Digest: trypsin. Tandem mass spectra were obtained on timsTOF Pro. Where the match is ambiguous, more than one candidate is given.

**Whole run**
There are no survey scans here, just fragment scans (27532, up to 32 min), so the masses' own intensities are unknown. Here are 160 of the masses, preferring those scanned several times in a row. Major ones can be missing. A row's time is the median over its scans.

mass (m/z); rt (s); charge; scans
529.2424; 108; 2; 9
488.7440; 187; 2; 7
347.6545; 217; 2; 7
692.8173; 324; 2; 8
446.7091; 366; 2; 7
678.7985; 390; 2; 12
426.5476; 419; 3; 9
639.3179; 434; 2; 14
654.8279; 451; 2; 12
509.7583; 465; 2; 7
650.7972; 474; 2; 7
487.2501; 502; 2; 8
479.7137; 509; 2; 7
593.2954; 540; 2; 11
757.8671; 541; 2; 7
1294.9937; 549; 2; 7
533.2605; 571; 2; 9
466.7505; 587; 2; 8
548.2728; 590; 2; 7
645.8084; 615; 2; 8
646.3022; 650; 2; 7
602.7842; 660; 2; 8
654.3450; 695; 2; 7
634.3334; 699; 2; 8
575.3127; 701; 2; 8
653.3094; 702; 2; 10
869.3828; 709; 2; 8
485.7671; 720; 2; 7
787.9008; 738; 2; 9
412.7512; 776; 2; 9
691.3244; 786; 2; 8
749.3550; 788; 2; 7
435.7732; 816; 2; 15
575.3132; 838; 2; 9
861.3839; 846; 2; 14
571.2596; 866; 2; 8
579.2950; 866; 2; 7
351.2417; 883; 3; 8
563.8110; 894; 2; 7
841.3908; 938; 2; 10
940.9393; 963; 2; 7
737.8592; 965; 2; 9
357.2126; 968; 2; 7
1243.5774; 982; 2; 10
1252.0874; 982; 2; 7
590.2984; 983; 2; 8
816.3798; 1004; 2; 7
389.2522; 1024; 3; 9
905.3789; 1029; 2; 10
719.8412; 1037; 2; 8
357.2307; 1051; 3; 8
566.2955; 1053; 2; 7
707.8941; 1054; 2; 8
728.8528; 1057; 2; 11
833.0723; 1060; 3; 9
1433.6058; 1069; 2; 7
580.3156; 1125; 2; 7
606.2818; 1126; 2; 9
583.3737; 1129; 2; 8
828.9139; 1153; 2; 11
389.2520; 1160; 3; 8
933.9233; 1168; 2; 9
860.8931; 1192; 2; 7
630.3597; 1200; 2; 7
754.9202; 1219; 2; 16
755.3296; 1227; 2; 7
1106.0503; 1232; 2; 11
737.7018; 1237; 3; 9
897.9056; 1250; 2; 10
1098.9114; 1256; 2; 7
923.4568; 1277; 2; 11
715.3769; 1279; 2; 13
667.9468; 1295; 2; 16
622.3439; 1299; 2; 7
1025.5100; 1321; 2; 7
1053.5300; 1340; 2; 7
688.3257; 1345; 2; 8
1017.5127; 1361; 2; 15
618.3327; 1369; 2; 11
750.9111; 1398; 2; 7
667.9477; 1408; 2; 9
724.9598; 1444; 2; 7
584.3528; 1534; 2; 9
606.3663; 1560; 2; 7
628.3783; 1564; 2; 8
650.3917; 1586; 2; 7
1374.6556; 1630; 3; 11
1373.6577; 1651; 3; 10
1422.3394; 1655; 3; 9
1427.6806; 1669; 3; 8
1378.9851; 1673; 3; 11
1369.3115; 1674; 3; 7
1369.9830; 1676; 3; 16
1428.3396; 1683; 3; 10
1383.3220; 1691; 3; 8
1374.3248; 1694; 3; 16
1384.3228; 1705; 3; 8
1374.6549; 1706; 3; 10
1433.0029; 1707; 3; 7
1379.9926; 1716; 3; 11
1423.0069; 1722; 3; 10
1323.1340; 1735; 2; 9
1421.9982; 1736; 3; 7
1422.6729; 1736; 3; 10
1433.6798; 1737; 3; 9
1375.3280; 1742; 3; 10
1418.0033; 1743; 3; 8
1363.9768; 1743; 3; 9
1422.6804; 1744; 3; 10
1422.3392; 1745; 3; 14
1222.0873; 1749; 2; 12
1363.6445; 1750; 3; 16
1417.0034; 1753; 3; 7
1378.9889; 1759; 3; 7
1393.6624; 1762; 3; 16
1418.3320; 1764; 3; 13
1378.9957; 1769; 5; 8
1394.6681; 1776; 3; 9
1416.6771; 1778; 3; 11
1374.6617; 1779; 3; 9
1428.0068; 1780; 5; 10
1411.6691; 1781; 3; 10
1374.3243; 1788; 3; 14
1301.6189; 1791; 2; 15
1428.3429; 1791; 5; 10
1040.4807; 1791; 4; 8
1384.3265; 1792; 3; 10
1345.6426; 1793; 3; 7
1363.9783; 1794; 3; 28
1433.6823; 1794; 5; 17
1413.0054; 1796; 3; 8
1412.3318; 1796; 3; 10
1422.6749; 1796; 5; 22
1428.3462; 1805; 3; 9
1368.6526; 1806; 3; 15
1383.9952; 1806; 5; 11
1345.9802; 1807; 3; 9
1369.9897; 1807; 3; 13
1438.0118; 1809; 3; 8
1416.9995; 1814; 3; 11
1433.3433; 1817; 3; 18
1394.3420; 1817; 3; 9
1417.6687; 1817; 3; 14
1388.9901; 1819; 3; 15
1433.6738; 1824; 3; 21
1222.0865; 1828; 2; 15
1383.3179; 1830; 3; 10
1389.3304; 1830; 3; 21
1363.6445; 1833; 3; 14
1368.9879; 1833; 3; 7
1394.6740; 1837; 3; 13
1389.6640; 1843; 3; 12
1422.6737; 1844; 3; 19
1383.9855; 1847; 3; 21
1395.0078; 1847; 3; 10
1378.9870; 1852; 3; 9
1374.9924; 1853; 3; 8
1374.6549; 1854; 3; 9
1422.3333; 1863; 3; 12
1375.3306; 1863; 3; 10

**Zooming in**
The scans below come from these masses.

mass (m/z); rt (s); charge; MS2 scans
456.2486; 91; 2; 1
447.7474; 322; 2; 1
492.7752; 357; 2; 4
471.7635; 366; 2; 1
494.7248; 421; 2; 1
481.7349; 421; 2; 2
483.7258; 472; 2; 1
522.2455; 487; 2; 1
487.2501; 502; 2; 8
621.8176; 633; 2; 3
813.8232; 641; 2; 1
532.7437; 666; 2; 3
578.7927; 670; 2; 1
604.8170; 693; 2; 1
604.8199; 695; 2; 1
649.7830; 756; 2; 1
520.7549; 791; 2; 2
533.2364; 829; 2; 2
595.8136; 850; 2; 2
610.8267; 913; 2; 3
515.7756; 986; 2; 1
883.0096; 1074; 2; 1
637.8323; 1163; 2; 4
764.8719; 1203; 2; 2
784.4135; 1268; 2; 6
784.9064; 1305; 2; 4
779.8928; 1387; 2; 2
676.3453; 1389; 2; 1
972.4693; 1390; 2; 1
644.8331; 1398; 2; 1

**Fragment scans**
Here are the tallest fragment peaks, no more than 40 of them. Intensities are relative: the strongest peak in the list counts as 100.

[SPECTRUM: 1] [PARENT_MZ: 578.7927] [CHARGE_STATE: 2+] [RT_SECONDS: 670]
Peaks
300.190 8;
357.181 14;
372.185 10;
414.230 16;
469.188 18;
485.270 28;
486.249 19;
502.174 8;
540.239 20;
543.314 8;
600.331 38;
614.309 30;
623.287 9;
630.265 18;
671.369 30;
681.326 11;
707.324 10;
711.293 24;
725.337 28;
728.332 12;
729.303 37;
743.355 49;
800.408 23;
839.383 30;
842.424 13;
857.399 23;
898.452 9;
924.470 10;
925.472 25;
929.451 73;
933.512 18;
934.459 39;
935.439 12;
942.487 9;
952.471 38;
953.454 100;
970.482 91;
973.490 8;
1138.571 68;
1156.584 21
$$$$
Sequences that fit:
  QVEEAGDKLPA, probability 99%
What each peak is:
953.454 b9-NH3
970.482 b9
929.451 y9
600.331 y6
952.471 b9-H2O
729.303 b7
671.369 y7
839.383 b8-H2O
711.293 b7-H2O
800.408 y8
857.399 b8
1156.584 precursor
469.188 b4-NH3
414.230 internal GDKL
357.181 b3
372.185 internal AGDK
942.487 a9
543.314 y5
300.190 y3

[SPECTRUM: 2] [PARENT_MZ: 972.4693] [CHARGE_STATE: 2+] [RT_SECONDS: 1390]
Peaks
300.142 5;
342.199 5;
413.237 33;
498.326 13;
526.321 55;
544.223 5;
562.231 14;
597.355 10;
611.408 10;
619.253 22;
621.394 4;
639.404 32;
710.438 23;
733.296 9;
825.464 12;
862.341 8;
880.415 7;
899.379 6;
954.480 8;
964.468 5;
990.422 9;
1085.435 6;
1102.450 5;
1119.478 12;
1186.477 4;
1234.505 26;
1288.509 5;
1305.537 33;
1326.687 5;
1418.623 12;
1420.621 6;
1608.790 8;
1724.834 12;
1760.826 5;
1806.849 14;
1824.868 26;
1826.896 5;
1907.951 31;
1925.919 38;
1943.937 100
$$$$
Sequences that fit:
  ALLDILADEKENGPEDTT, probability 99%
What each peak is:
1943.937 precursor
526.321 b5
413.237 b4
1305.537 y12
639.404 b6
1824.868 b17
1234.505 y11
710.438 b7
619.253 y6
1806.849 b17-H2O
562.231 y5
498.326 a5
825.464 b8
1418.623 y13
1119.478 y10
611.408 a6
990.422 y9
733.296 y7
862.341 y8
1608.790 b15
880.415 y16^2
342.199 internal LLD
1102.450 y10-NH3
1288.509 y12-NH3
544.223 y5-H2O
621.394 b6-H2O

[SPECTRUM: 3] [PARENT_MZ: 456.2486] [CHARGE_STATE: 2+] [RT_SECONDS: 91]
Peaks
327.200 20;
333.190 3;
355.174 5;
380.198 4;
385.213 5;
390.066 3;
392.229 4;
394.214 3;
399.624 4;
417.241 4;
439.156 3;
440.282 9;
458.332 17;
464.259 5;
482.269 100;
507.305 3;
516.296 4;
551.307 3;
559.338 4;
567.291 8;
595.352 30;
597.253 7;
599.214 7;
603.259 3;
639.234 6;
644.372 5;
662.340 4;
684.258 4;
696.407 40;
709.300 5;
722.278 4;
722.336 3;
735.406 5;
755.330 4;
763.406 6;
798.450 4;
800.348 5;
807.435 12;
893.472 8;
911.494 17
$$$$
Sequences that fit:
  NTTIPTKH, probability 95%
What each peak is:
482.269 y4
696.407 y6
595.352 y5
327.200 internal PTK
911.494 precursor
385.213 y3
464.259 y4-H2O

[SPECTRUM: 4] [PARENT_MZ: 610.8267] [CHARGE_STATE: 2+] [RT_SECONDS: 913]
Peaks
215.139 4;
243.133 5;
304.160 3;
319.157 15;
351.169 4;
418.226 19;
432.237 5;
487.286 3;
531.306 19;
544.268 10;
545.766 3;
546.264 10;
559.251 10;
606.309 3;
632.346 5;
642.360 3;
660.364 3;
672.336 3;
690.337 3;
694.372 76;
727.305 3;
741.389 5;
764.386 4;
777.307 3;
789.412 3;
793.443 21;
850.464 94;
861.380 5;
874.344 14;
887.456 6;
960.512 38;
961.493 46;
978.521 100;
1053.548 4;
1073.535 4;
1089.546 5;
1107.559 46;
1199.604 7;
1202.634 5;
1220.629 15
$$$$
Sequences that fit:
  IEQGVYLVGDK, probability 99%
What each peak is:
978.521 y9
850.464 y8
694.372 y6
1107.559 y10
961.493 y9-NH3
960.512 y9-H2O
793.443 y7
531.306 y5
418.226 y4
319.157 y3
1089.546 y10-H2O
243.133 b2
215.139 a2
690.337 b6
672.336 b6-H2O
545.766 y10-NH3^2

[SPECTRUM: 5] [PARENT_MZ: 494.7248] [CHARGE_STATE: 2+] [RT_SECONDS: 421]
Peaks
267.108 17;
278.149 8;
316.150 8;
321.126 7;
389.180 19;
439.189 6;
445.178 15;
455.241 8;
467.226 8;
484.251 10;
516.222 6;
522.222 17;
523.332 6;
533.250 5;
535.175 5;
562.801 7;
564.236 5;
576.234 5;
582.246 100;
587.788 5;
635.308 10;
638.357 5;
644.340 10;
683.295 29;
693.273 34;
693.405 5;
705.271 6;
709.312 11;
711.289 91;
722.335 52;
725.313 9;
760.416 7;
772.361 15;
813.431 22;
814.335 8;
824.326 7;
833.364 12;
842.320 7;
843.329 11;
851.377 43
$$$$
Sequences that fit:
  HESIDEMK, probability 90%
What each peak is:
582.246 b5
711.289 b6
722.335 y6
851.377 y7
693.273 b6-H2O
683.295 a6
389.180 y3-H2O
522.222 y4
267.108 b2
833.364 y7-H2O
635.308 y5
316.150 internal SID
278.149 y2
467.226 b4
814.335 a7
842.320 b7
824.326 b7-H2O
564.236 b5-H2O

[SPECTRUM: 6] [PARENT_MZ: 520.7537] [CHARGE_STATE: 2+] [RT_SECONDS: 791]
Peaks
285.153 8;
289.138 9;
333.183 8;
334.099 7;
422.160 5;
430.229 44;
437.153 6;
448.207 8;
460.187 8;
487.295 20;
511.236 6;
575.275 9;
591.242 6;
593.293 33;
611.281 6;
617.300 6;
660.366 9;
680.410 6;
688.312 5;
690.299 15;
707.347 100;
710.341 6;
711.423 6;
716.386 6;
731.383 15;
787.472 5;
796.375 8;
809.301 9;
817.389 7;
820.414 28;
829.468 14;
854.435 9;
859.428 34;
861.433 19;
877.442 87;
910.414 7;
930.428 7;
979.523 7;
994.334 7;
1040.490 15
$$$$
Sequences that fit:
  YGLNYPDAK, probability 99%
What each peak is:
707.347 y6
877.442 y8
430.229 y4
859.428 y8-H2O
593.293 y5
820.414 y7
690.299 y6-NH3
575.275 y5-H2O
333.183 y3
611.281 b5

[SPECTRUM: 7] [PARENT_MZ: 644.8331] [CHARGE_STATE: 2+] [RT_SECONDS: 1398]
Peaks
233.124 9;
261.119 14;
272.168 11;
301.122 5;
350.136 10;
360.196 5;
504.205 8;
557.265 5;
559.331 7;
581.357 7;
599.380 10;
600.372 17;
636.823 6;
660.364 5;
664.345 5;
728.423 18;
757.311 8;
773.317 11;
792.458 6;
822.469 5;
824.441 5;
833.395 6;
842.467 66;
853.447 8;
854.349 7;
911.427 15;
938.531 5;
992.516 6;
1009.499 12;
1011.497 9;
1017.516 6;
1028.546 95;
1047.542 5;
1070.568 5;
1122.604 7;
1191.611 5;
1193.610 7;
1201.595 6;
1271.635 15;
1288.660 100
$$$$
Sequences that fit:
  PYWNETILPR, probability 99%
What each peak is:
1288.660 precursor
1028.546 y8
842.467 y7
728.423 y6
261.119 b2
773.317 b6-H2O
272.168 y2
599.380 y5
233.124 a2
1011.497 y8-NH3
1017.516 b8
1191.611 y9
824.441 y7-H2O

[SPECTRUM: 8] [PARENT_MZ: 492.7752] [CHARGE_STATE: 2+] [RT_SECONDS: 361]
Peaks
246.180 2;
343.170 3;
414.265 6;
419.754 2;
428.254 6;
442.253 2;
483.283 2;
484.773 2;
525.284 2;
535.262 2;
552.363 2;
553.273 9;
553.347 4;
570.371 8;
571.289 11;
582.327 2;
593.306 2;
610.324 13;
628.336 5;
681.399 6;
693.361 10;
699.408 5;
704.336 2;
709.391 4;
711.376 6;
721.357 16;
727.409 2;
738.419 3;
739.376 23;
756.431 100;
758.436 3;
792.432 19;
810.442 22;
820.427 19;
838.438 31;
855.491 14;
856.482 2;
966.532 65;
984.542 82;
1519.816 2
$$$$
Sequences that fit:
  EVGERPAVK, probability 99%
What each peak is:
756.431 y7
984.542 precursor
838.438 b8
739.376 b7
810.442 a8
820.427 b8-H2O
721.357 b7-H2O
855.491 y8
571.289 b5
553.273 b5-H2O
570.371 y5
711.376 a7
428.254 y8^2
414.265 y4
681.399 y6-H2O
699.408 y6
553.347 y5-NH3
738.419 y7-H2O
343.170 internal GER
246.180 y2

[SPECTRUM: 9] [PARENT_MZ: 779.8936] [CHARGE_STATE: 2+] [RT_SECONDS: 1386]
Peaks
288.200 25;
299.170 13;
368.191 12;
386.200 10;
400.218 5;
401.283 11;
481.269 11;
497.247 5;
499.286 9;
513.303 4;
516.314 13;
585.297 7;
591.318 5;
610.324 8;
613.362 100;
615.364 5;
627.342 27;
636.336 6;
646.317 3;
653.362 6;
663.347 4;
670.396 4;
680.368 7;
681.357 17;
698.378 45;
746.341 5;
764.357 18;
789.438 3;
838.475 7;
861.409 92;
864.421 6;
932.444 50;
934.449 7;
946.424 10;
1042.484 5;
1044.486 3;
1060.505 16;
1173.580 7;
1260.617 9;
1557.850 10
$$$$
Sequences that fit:
  NALSLQAPC[+47.9847]PDIIR, probability 90%
What each peak is:
613.362 y5
861.409 y7
932.444 y8
698.378 b7
627.342 b6
288.200 y2
764.357 y6
681.357 b7-NH3
1060.505 y9
299.170 b3
516.314 y4
368.191 b4-H2O
481.269 b5-H2O
401.283 y3
386.200 b4
946.424 b9
499.286 b5
1260.617 y11
680.368 b7-H2O
1173.580 y10
400.218 internal SLQA
1042.484 y9-H2O
746.341 y6-H2O

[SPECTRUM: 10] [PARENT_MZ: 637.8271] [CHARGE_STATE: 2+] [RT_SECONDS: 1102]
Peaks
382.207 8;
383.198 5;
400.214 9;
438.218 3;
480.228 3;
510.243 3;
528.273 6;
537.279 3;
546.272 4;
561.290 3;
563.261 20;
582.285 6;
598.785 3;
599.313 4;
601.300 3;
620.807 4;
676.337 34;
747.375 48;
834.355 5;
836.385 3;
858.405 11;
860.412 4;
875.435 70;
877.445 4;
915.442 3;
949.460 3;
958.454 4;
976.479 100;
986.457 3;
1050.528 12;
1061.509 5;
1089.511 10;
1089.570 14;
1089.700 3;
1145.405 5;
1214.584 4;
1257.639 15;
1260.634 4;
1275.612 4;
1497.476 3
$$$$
Sequences that fit:
  ANITQAIEQMR, probability 99%
What each peak is:
976.479 y8
875.435 y7
747.375 y6
676.337 y5
563.261 y4
1089.570 y9
858.405 y7-NH3
400.214 b4
382.207 b4-H2O
582.285 b6-NH3
528.273 b5
383.198 b4-NH3
958.454 y8-H2O
599.313 b6
438.218 y7^2
480.228 y8-NH3^2

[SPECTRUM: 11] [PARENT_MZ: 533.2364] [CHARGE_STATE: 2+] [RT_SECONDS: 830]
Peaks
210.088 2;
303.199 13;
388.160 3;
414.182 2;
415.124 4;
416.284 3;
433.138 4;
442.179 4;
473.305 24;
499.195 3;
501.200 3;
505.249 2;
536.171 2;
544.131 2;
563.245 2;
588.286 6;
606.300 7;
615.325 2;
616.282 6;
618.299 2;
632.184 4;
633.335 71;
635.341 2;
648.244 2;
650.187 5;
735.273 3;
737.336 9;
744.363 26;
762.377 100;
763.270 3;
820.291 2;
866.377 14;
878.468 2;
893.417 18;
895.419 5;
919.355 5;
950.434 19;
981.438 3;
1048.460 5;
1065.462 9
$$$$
Sequences that fit:
  N[+0.9840]GMEC[+57.0215]GIGVK, probability 99%
What each peak is:
762.377 y7
633.335 y6
744.363 y7-H2O
473.305 y5
950.434 y9
893.417 y8
303.199 y3
1065.462 precursor
919.355 b9
650.187 b6
433.138 b4
415.124 b4-H2O
416.284 y4
735.273 a7
388.160 internal C[+57.0215]GIG
763.270 b7
820.291 b8

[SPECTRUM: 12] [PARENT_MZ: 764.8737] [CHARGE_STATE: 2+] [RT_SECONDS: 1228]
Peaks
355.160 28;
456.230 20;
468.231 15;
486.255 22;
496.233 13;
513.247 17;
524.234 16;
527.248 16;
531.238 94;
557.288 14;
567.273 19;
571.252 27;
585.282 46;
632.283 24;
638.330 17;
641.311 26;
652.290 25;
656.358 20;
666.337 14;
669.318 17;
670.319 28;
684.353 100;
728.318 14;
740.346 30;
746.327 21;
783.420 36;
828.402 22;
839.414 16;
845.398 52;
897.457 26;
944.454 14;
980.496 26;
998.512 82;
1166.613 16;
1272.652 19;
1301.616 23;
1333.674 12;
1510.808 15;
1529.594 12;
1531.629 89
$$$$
Sequences that fit:
  EVGDLAVVNTPAGEAS, probability 90%
What each peak is:
684.353 b7
531.238 y6
998.512 b10
845.398 y9
585.282 b6
783.420 b8
355.160 internal PAGE
897.457 b9
980.496 b10-H2O
632.283 y7
746.327 y8
656.358 a7
567.273 b6-H2O
1166.613 b12
944.454 y10
557.288 a6
728.318 y8-H2O
666.337 b7-H2O
496.233 b5-H2O

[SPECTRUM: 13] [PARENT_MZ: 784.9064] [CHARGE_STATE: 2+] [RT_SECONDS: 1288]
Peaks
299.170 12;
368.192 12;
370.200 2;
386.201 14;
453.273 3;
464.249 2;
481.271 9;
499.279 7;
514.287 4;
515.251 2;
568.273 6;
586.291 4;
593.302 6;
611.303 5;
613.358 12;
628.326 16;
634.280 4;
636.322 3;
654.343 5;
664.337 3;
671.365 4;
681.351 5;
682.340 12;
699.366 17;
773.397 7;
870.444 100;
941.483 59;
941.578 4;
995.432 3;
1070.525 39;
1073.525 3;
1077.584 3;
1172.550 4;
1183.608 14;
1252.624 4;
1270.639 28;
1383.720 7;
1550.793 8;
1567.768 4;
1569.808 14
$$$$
Compared with scan 9, the neutral mass is about 10.03 Da heavier. Recurring here: that scan's b3, b4 and y5. Shifted by that mass: scan 9's y9 to 1070.525, y10 to 1183.608, y11 to 1270.639.
Sequences that fit:
  NALSLQ[+0.9840]APC[+57.0215]PDIIR, probability 99%
What each peak is:
870.444 y7
941.483 y8
1070.525 y9
1270.639 y11
699.366 b7
628.326 b6
386.201 b4
1183.608 y10
368.192 b4-H2O
682.340 b7-NH3
613.358 y5
299.170 b3
481.271 b5-H2O
773.397 y6
1383.720 y12
681.351 b7-H2O
611.303 b6-NH3
671.365 a7
1252.624 y11-H2O

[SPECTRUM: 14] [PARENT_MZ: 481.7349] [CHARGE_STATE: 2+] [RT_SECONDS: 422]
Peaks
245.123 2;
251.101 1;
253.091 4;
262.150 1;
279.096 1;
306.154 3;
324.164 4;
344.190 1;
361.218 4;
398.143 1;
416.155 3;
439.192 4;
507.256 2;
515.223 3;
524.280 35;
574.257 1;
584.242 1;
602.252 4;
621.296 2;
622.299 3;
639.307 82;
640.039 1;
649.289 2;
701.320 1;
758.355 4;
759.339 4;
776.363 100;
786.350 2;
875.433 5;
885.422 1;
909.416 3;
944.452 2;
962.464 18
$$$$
Sequences that fit:
  SVHDYVSR, probability 99%
What each peak is:
776.363 y6
639.307 y5
524.280 y4
962.464 precursor
875.433 y7
758.355 y6-H2O
324.164 b3
439.192 b4
602.252 b5
759.339 y6-NH3
361.218 y3
253.091 internal HD
306.154 b3-H2O
515.223 internal VHDY
416.155 internal HDY
621.296 y5-H2O
245.123 y2-NH3
507.256 y4-NH3
251.101 internal DY-CO
701.320 b6
279.096 internal DY
262.150 y2
344.190 y3-NH3
574.257 a5
584.242 b5-H2O

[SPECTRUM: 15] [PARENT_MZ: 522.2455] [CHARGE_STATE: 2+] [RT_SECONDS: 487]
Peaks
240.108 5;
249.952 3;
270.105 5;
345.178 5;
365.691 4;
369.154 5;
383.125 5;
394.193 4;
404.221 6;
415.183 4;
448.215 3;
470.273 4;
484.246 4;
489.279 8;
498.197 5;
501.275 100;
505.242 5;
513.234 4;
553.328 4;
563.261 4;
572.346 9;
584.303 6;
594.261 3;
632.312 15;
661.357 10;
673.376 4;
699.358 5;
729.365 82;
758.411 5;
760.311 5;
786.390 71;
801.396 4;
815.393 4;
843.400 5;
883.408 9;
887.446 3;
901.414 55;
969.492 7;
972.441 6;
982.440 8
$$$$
Sequences that fit:
  AADGPMPQTR, probability 99%
What each peak is:
501.275 y4
729.365 y6
786.390 y7
901.414 y8
632.312 y5
883.408 y8-H2O
404.221 y3
972.441 y9
270.105 internal DGP
513.234 precursor-H2O^2
484.246 y4-NH3

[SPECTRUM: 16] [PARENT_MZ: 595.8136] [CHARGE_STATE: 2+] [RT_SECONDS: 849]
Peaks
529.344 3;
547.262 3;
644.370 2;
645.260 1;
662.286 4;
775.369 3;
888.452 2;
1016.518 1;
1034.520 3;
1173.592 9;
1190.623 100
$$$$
Sequences that fit:
  RFQDDILAGR, probability 99%
What each peak is:
1190.623 precursor
662.286 b5
529.344 y5
1034.520 y9
775.369 b6
547.262 b4
644.370 y6
888.452 b7
1016.518 b9
645.260 b5-NH3

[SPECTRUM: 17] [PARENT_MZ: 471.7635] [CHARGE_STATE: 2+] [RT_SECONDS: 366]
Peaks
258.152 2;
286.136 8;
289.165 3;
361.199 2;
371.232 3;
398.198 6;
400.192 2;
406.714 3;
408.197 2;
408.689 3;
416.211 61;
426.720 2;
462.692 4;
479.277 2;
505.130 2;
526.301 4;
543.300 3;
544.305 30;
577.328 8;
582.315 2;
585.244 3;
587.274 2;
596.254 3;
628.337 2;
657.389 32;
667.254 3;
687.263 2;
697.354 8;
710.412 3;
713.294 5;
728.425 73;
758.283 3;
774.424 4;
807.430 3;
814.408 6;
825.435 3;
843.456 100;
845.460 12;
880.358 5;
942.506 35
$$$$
Sequences that fit:
  VDAIKPGDK, probability 99%
What each peak is:
843.456 y8
728.425 y7
416.211 y4
657.389 y6
544.305 y5
286.136 b3
398.198 y4-H2O
710.412 y7-H2O
825.435 y8-H2O

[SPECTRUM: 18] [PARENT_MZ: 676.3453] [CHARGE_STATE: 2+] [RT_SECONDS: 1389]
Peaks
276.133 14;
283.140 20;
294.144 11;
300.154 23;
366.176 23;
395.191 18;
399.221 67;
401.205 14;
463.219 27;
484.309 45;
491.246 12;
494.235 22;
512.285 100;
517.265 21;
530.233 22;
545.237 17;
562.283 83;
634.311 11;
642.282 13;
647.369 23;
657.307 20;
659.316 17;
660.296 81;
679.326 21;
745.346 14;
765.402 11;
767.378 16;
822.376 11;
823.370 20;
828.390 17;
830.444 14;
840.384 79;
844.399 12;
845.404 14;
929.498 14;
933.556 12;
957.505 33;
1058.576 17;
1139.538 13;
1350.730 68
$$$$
Sequences that fit:
  VIADIYPGQTQF, probability 90%
What each peak is:
660.296 y6-NH3
840.384 y7
399.221 b4
957.505 b9
463.219 internal ADIY
300.154 internal IAD
823.370 y7-NH3
283.140 internal PGQ
395.191 y3
659.316 y6-H2O
276.133 y2-H2O
1139.538 y10
294.144 y2
822.376 y7-H2O

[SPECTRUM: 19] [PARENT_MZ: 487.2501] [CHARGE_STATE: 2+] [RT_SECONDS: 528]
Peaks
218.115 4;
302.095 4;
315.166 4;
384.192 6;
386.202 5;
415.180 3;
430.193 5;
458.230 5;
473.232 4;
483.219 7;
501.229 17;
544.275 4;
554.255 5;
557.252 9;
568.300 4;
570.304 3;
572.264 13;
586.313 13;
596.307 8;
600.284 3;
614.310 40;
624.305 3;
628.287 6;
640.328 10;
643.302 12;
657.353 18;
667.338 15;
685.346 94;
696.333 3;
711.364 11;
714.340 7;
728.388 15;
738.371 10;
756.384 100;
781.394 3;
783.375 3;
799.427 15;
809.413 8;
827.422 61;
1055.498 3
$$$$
Sequences that fit:
  NELEKAAAQ, probability 65%
  NELKEAAAQ, probability 15%
The peaks leave doubt about the order of one residue pair.
What each peak is, taking the likeliest candidate:
756.384 b7
685.346 b6
827.422 b8
614.310 b5
657.353 a6
728.388 a7
667.338 b6-H2O
799.427 a8
586.313 a5
738.371 b7-H2O
596.307 b5-H2O
809.413 b8-H2O
218.115 y2

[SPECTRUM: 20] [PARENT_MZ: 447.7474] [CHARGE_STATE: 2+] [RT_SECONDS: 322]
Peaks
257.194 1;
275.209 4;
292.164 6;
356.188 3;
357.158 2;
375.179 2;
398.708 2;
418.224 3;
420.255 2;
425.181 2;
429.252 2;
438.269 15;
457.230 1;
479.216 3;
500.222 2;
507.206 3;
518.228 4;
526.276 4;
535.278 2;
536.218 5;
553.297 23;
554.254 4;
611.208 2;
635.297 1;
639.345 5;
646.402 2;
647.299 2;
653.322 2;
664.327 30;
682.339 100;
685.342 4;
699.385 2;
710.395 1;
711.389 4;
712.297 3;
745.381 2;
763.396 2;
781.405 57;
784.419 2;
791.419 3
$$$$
Sequences that fit:
  LVEDYKK, probability 99%
What each peak is:
682.339 y5
781.405 y6
664.327 y5-H2O
553.297 y4
438.269 y3
292.164 internal YK
275.209 y2
507.206 internal VEDY
763.396 y6-H2O
535.278 y4-H2O
457.230 b4

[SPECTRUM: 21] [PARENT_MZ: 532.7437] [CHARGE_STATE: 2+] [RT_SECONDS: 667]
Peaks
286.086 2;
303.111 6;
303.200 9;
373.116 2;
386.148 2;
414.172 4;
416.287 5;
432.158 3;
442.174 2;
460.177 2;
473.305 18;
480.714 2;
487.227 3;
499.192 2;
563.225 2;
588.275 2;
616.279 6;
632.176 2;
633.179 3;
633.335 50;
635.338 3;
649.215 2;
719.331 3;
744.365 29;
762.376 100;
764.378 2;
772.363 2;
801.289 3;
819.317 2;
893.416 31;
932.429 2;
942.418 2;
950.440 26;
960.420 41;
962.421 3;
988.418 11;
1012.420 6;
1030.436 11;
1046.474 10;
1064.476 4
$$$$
Against scan 11, the neutral mass is about 0.99 Da lighter. The peaks in common include scan 11's y3, y4, y5, y6, y7, y8 and y9. Shifted by that mass: scan 11's b4 to 432.158, b6 to 649.215, b8 to 819.317.
Sequences that fit:
  NGMEC[+57.0215]GIGVK, probability 99%
What each peak is:
762.376 y7
633.335 y6
893.416 y8
744.365 y7-H2O
950.440 y9
473.305 y5
303.200 y3
303.111 b3
416.287 y4
1064.476 precursor
432.158 b4
801.289 b8-H2O
632.176 b6-NH3
649.215 b6
286.086 b3-NH3
819.317 b8
932.429 y9-H2O

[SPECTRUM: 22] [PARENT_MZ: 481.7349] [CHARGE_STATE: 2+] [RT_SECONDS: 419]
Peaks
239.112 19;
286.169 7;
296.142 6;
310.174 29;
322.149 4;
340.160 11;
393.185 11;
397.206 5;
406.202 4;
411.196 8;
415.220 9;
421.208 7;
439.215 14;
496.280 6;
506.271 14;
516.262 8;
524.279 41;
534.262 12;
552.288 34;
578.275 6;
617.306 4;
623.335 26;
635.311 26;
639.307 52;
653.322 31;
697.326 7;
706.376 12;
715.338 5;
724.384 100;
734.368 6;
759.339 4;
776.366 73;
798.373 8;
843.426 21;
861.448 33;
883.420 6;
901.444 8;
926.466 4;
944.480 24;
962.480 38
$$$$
Same precursor as scan 14 and at about the same time. Recurring here: that scan's y4, y5 and y6.
Sequences that fit:
  SVHDYVSR, probability 70%
What each peak is:
776.366 y6
639.307 y5
524.279 y4
506.271 y4-H2O
759.339 y6-NH3

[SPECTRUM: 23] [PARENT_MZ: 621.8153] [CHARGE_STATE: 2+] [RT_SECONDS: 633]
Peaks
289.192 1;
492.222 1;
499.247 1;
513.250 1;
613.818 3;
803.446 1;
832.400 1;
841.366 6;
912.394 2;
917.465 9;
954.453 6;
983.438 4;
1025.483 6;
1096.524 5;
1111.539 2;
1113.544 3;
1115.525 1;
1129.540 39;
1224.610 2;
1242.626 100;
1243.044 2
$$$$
Sequences that fit:
  IPDDRIEDAAK, probability 99%
What each peak is:
1242.626 precursor
1129.540 y10
917.465 y8
1025.483 b9
954.453 b8
1096.524 b10
1111.539 y10-H2O
513.250 b9^2
289.192 y3

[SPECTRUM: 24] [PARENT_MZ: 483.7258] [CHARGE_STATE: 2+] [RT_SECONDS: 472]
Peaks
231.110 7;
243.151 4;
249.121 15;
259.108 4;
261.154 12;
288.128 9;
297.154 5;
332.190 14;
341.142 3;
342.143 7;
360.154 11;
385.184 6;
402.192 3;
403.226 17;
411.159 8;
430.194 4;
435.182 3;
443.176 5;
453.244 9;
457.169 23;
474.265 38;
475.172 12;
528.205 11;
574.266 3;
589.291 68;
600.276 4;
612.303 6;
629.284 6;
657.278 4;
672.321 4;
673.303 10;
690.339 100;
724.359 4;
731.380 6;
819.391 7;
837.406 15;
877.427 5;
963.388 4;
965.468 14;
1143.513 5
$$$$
Sequences that fit:
  EFTDAAANK, probability 99%
What each peak is:
690.339 y7
589.291 y6
474.265 y5
403.226 y4
249.121 a2
837.406 y8
332.190 y3
261.154 y2
360.154 b3-H2O
819.391 y8-H2O
672.321 y7-H2O
259.108 b2-H2O
435.182 internal FTDA

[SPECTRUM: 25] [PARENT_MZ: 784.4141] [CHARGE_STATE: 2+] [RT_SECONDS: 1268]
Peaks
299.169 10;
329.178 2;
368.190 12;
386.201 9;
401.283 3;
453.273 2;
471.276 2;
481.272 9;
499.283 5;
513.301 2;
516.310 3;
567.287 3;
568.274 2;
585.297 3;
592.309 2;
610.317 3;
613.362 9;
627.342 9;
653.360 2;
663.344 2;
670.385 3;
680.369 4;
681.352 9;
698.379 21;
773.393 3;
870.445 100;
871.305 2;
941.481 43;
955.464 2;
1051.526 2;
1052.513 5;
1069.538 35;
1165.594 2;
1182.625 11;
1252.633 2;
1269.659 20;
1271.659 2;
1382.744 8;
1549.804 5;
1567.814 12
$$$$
Compared with scan 13, this peptide measures about 0.98 Da lighter. Shared peaks include that scan's b3, b4, y5, y6, y7 and y8. Shifted by that mass: that scan's b6 to 627.342, b7 to 698.379, y9 to 1069.538, y10 to 1182.625, y11 to 1269.659.
Sequences that fit:
  NALSLQAPC[+57.0215]PDIIR, probability 99%
What each peak is:
870.445 y7
941.481 y8
1069.538 y9
698.379 b7
1269.659 y11
1567.814 precursor
368.190 b4-H2O
1182.625 y10
299.169 b3
627.342 b6
386.201 b4
481.272 b5-H2O
613.362 y5
681.352 b7-NH3
1382.744 y12
499.283 b5
1052.513 b10
680.369 b7-H2O
773.393 y6
610.317 b6-NH3
516.310 y4
401.283 y3
670.385 a7
1252.633 y11-NH3
1165.594 y10-NH3
1051.526 y9-H2O
329.178 internal SLQ
955.464 b9

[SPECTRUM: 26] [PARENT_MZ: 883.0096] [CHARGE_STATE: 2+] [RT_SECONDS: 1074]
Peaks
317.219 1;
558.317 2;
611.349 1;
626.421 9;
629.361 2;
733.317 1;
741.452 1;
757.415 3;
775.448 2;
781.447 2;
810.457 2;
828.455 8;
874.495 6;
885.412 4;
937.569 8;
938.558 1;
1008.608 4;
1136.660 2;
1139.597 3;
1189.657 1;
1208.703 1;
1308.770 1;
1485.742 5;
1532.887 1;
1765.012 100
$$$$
Sequences that fit:
  SKQLTAQAPVDPIVLGK, probability 99%
What each peak is:
1765.012 precursor
626.421 y6
828.455 b8
937.569 y9
874.495 precursor-NH3^2
1008.608 y10
757.415 b7
1139.597 b11
558.317 b5
1136.660 y11
810.457 b8-H2O
781.447 b15^2
775.448 y15^2
629.361 b6
741.452 y7
1532.887 y15-NH3
1308.770 y13
317.219 y3
611.349 b6-H2O

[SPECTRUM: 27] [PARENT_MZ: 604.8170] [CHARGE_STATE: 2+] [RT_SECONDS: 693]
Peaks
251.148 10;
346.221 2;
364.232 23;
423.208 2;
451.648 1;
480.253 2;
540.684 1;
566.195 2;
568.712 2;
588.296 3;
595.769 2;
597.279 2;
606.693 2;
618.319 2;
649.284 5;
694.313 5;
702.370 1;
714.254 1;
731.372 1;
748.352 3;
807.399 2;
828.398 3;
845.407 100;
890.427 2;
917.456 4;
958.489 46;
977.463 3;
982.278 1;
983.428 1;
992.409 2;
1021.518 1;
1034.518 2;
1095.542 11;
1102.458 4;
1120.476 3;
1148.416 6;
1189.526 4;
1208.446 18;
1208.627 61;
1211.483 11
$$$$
Sequences that fit:
  LHLPVQSGSDR, probability 99%
What each peak is:
845.407 y8
1208.627 precursor
958.489 y9
364.232 b3
1095.542 y10
251.148 b2
649.284 y6
748.352 y7
1034.518 b10
423.208 y8^2
346.221 b3-H2O

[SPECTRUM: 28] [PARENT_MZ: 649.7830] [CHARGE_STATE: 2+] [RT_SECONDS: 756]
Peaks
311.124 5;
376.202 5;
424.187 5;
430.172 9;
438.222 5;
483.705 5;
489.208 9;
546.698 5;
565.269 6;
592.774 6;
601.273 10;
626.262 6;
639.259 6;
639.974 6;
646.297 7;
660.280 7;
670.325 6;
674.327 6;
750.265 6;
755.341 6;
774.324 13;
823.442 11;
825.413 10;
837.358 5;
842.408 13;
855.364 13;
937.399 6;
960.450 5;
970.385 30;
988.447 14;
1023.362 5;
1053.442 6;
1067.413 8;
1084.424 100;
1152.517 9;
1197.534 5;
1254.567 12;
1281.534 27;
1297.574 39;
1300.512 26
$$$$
Sequences that fit:
  TLNDMRQEYE, probability 99%
What each peak is:
1084.424 y8
970.385 y7
988.447 b8
855.364 y6
1067.413 y8-NH3
837.358 y6-H2O
1197.534 y9
311.124 y2
960.450 a8

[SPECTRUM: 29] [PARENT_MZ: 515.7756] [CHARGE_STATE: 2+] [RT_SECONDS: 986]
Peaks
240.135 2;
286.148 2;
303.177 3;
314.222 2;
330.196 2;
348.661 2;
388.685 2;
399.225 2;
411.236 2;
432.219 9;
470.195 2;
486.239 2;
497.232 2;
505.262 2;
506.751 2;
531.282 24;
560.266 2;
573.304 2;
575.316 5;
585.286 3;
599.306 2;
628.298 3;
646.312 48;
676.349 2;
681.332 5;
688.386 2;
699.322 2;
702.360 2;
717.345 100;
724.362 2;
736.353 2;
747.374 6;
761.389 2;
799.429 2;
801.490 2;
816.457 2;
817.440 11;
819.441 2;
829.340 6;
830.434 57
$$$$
Sequences that fit:
  SLIADVEGAR, probability 99%
What each peak is:
717.345 y7
830.434 y8
646.312 y6
531.282 y5
432.219 y4
628.298 y6-H2O
303.177 y3
399.225 internal IADV
286.148 y3-NH3

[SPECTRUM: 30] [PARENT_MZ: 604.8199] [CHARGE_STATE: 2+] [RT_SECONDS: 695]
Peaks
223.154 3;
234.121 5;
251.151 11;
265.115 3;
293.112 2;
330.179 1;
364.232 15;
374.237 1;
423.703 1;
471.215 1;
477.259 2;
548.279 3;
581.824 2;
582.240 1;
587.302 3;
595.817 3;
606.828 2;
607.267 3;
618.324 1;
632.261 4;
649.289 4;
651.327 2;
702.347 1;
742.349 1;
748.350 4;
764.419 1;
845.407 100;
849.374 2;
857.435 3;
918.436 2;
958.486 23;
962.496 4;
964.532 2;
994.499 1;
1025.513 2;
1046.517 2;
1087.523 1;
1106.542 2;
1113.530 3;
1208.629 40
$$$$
The same precursor as scan 27 and at about the same time. Shared peaks include scan 27's b2, b3, y6, y7, y8 and y9.
Sequences that fit:
  LHLPVQSGSDR, probability 99%
What each peak is:
845.407 y8
1208.629 precursor
958.486 y9
364.232 b3
251.151 b2
748.350 y7
632.261 y6-NH3
649.289 y6
548.279 y10^2
595.817 precursor-H2O^2
223.154 a2

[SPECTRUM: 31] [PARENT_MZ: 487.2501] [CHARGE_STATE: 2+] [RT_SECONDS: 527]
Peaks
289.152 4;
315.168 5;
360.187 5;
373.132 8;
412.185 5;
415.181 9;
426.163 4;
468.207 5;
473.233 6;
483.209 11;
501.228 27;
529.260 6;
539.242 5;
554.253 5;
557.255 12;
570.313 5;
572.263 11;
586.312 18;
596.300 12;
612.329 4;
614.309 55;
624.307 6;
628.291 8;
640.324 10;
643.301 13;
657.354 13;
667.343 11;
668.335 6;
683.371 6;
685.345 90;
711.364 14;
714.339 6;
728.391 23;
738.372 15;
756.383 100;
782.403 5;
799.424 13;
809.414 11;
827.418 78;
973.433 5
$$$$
Sequences that fit:
  NELEKAAAQ, probability 75%
What each peak is:
756.383 b7
685.345 b6
827.418 b8
614.309 b5
728.391 a7
586.312 a5
738.372 b7-H2O
799.424 a8
657.354 a6
596.300 b5-H2O
809.414 b8-H2O
360.187 y4
468.207 b4-H2O
289.152 y3

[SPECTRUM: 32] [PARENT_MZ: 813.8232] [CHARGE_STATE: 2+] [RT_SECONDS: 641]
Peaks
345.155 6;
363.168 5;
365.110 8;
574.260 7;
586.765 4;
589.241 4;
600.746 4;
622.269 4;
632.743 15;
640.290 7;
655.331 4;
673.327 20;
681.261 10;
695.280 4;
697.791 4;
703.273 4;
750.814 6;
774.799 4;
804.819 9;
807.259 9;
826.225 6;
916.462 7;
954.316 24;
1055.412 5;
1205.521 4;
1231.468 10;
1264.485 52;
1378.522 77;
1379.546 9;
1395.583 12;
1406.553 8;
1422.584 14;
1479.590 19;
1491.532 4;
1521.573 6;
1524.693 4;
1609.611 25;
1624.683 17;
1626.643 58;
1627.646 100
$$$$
Sequences that fit:
  FTNPNVKDEC[+57.0215]GC[+57.0215]GE, probability 99%
What each peak is:
1627.646 precursor M+1
1378.522 y12
1626.643 precursor
1264.485 y11
954.316 y8
673.327 b6
1479.590 b13
632.743 y11^2
1422.584 b12
681.261 y12-NH3^2
804.819 precursor-H2O^2
365.110 y3
916.462 b8
574.260 b5
826.225 y7
345.155 b3-H2O
363.168 b3
1205.521 b10
703.273 b12-NH3^2
655.331 b6-H2O

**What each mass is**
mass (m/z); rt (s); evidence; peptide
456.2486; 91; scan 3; NTTIPTKH
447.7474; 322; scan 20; LVEDYKK
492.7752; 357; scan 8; EVGERPAVK
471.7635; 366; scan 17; VDAIKPGDK
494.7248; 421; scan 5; HESIDEMK
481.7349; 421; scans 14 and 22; SVHDYVSR
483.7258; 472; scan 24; EFTDAAANK
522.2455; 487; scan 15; AADGPMPQTR
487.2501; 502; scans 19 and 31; NELEKAAAQ (uncertain)
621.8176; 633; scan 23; IPDDRIEDAAK
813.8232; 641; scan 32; FTNPNVKDEC[+57.0215]GC[+57.0215]GE
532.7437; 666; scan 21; NGMEC[+57.0215]GIGVK
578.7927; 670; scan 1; QVEEAGDKLPA
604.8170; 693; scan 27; LHLPVQSGSDR
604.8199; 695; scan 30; LHLPVQSGSDR
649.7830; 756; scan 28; TLNDMRQEYE
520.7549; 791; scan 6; YGLNYPDAK
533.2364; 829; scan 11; N[+0.9840]GMEC[+57.0215]GIGVK
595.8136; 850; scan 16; RFQDDILAGR
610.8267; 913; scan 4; IEQGVYLVGDK
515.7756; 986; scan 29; SLIADVEGAR
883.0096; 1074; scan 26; SKQLTAQAPVDPIVLGK
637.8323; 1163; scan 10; ANITQAIEQMR
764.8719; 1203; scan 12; EVGDLAVVNTPAGEAS
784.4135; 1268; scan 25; NALSLQAPC[+57.0215]PDIIR
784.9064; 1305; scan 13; NALSLQ[+0.9840]APC[+57.0215]PDIIR
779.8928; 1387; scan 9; NALSLQAPC[+47.9847]PDIIR
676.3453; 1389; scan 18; VIADIYPGQTQF
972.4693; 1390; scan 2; ALLDILADEKENGPEDTT
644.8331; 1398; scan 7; PYWNETILPR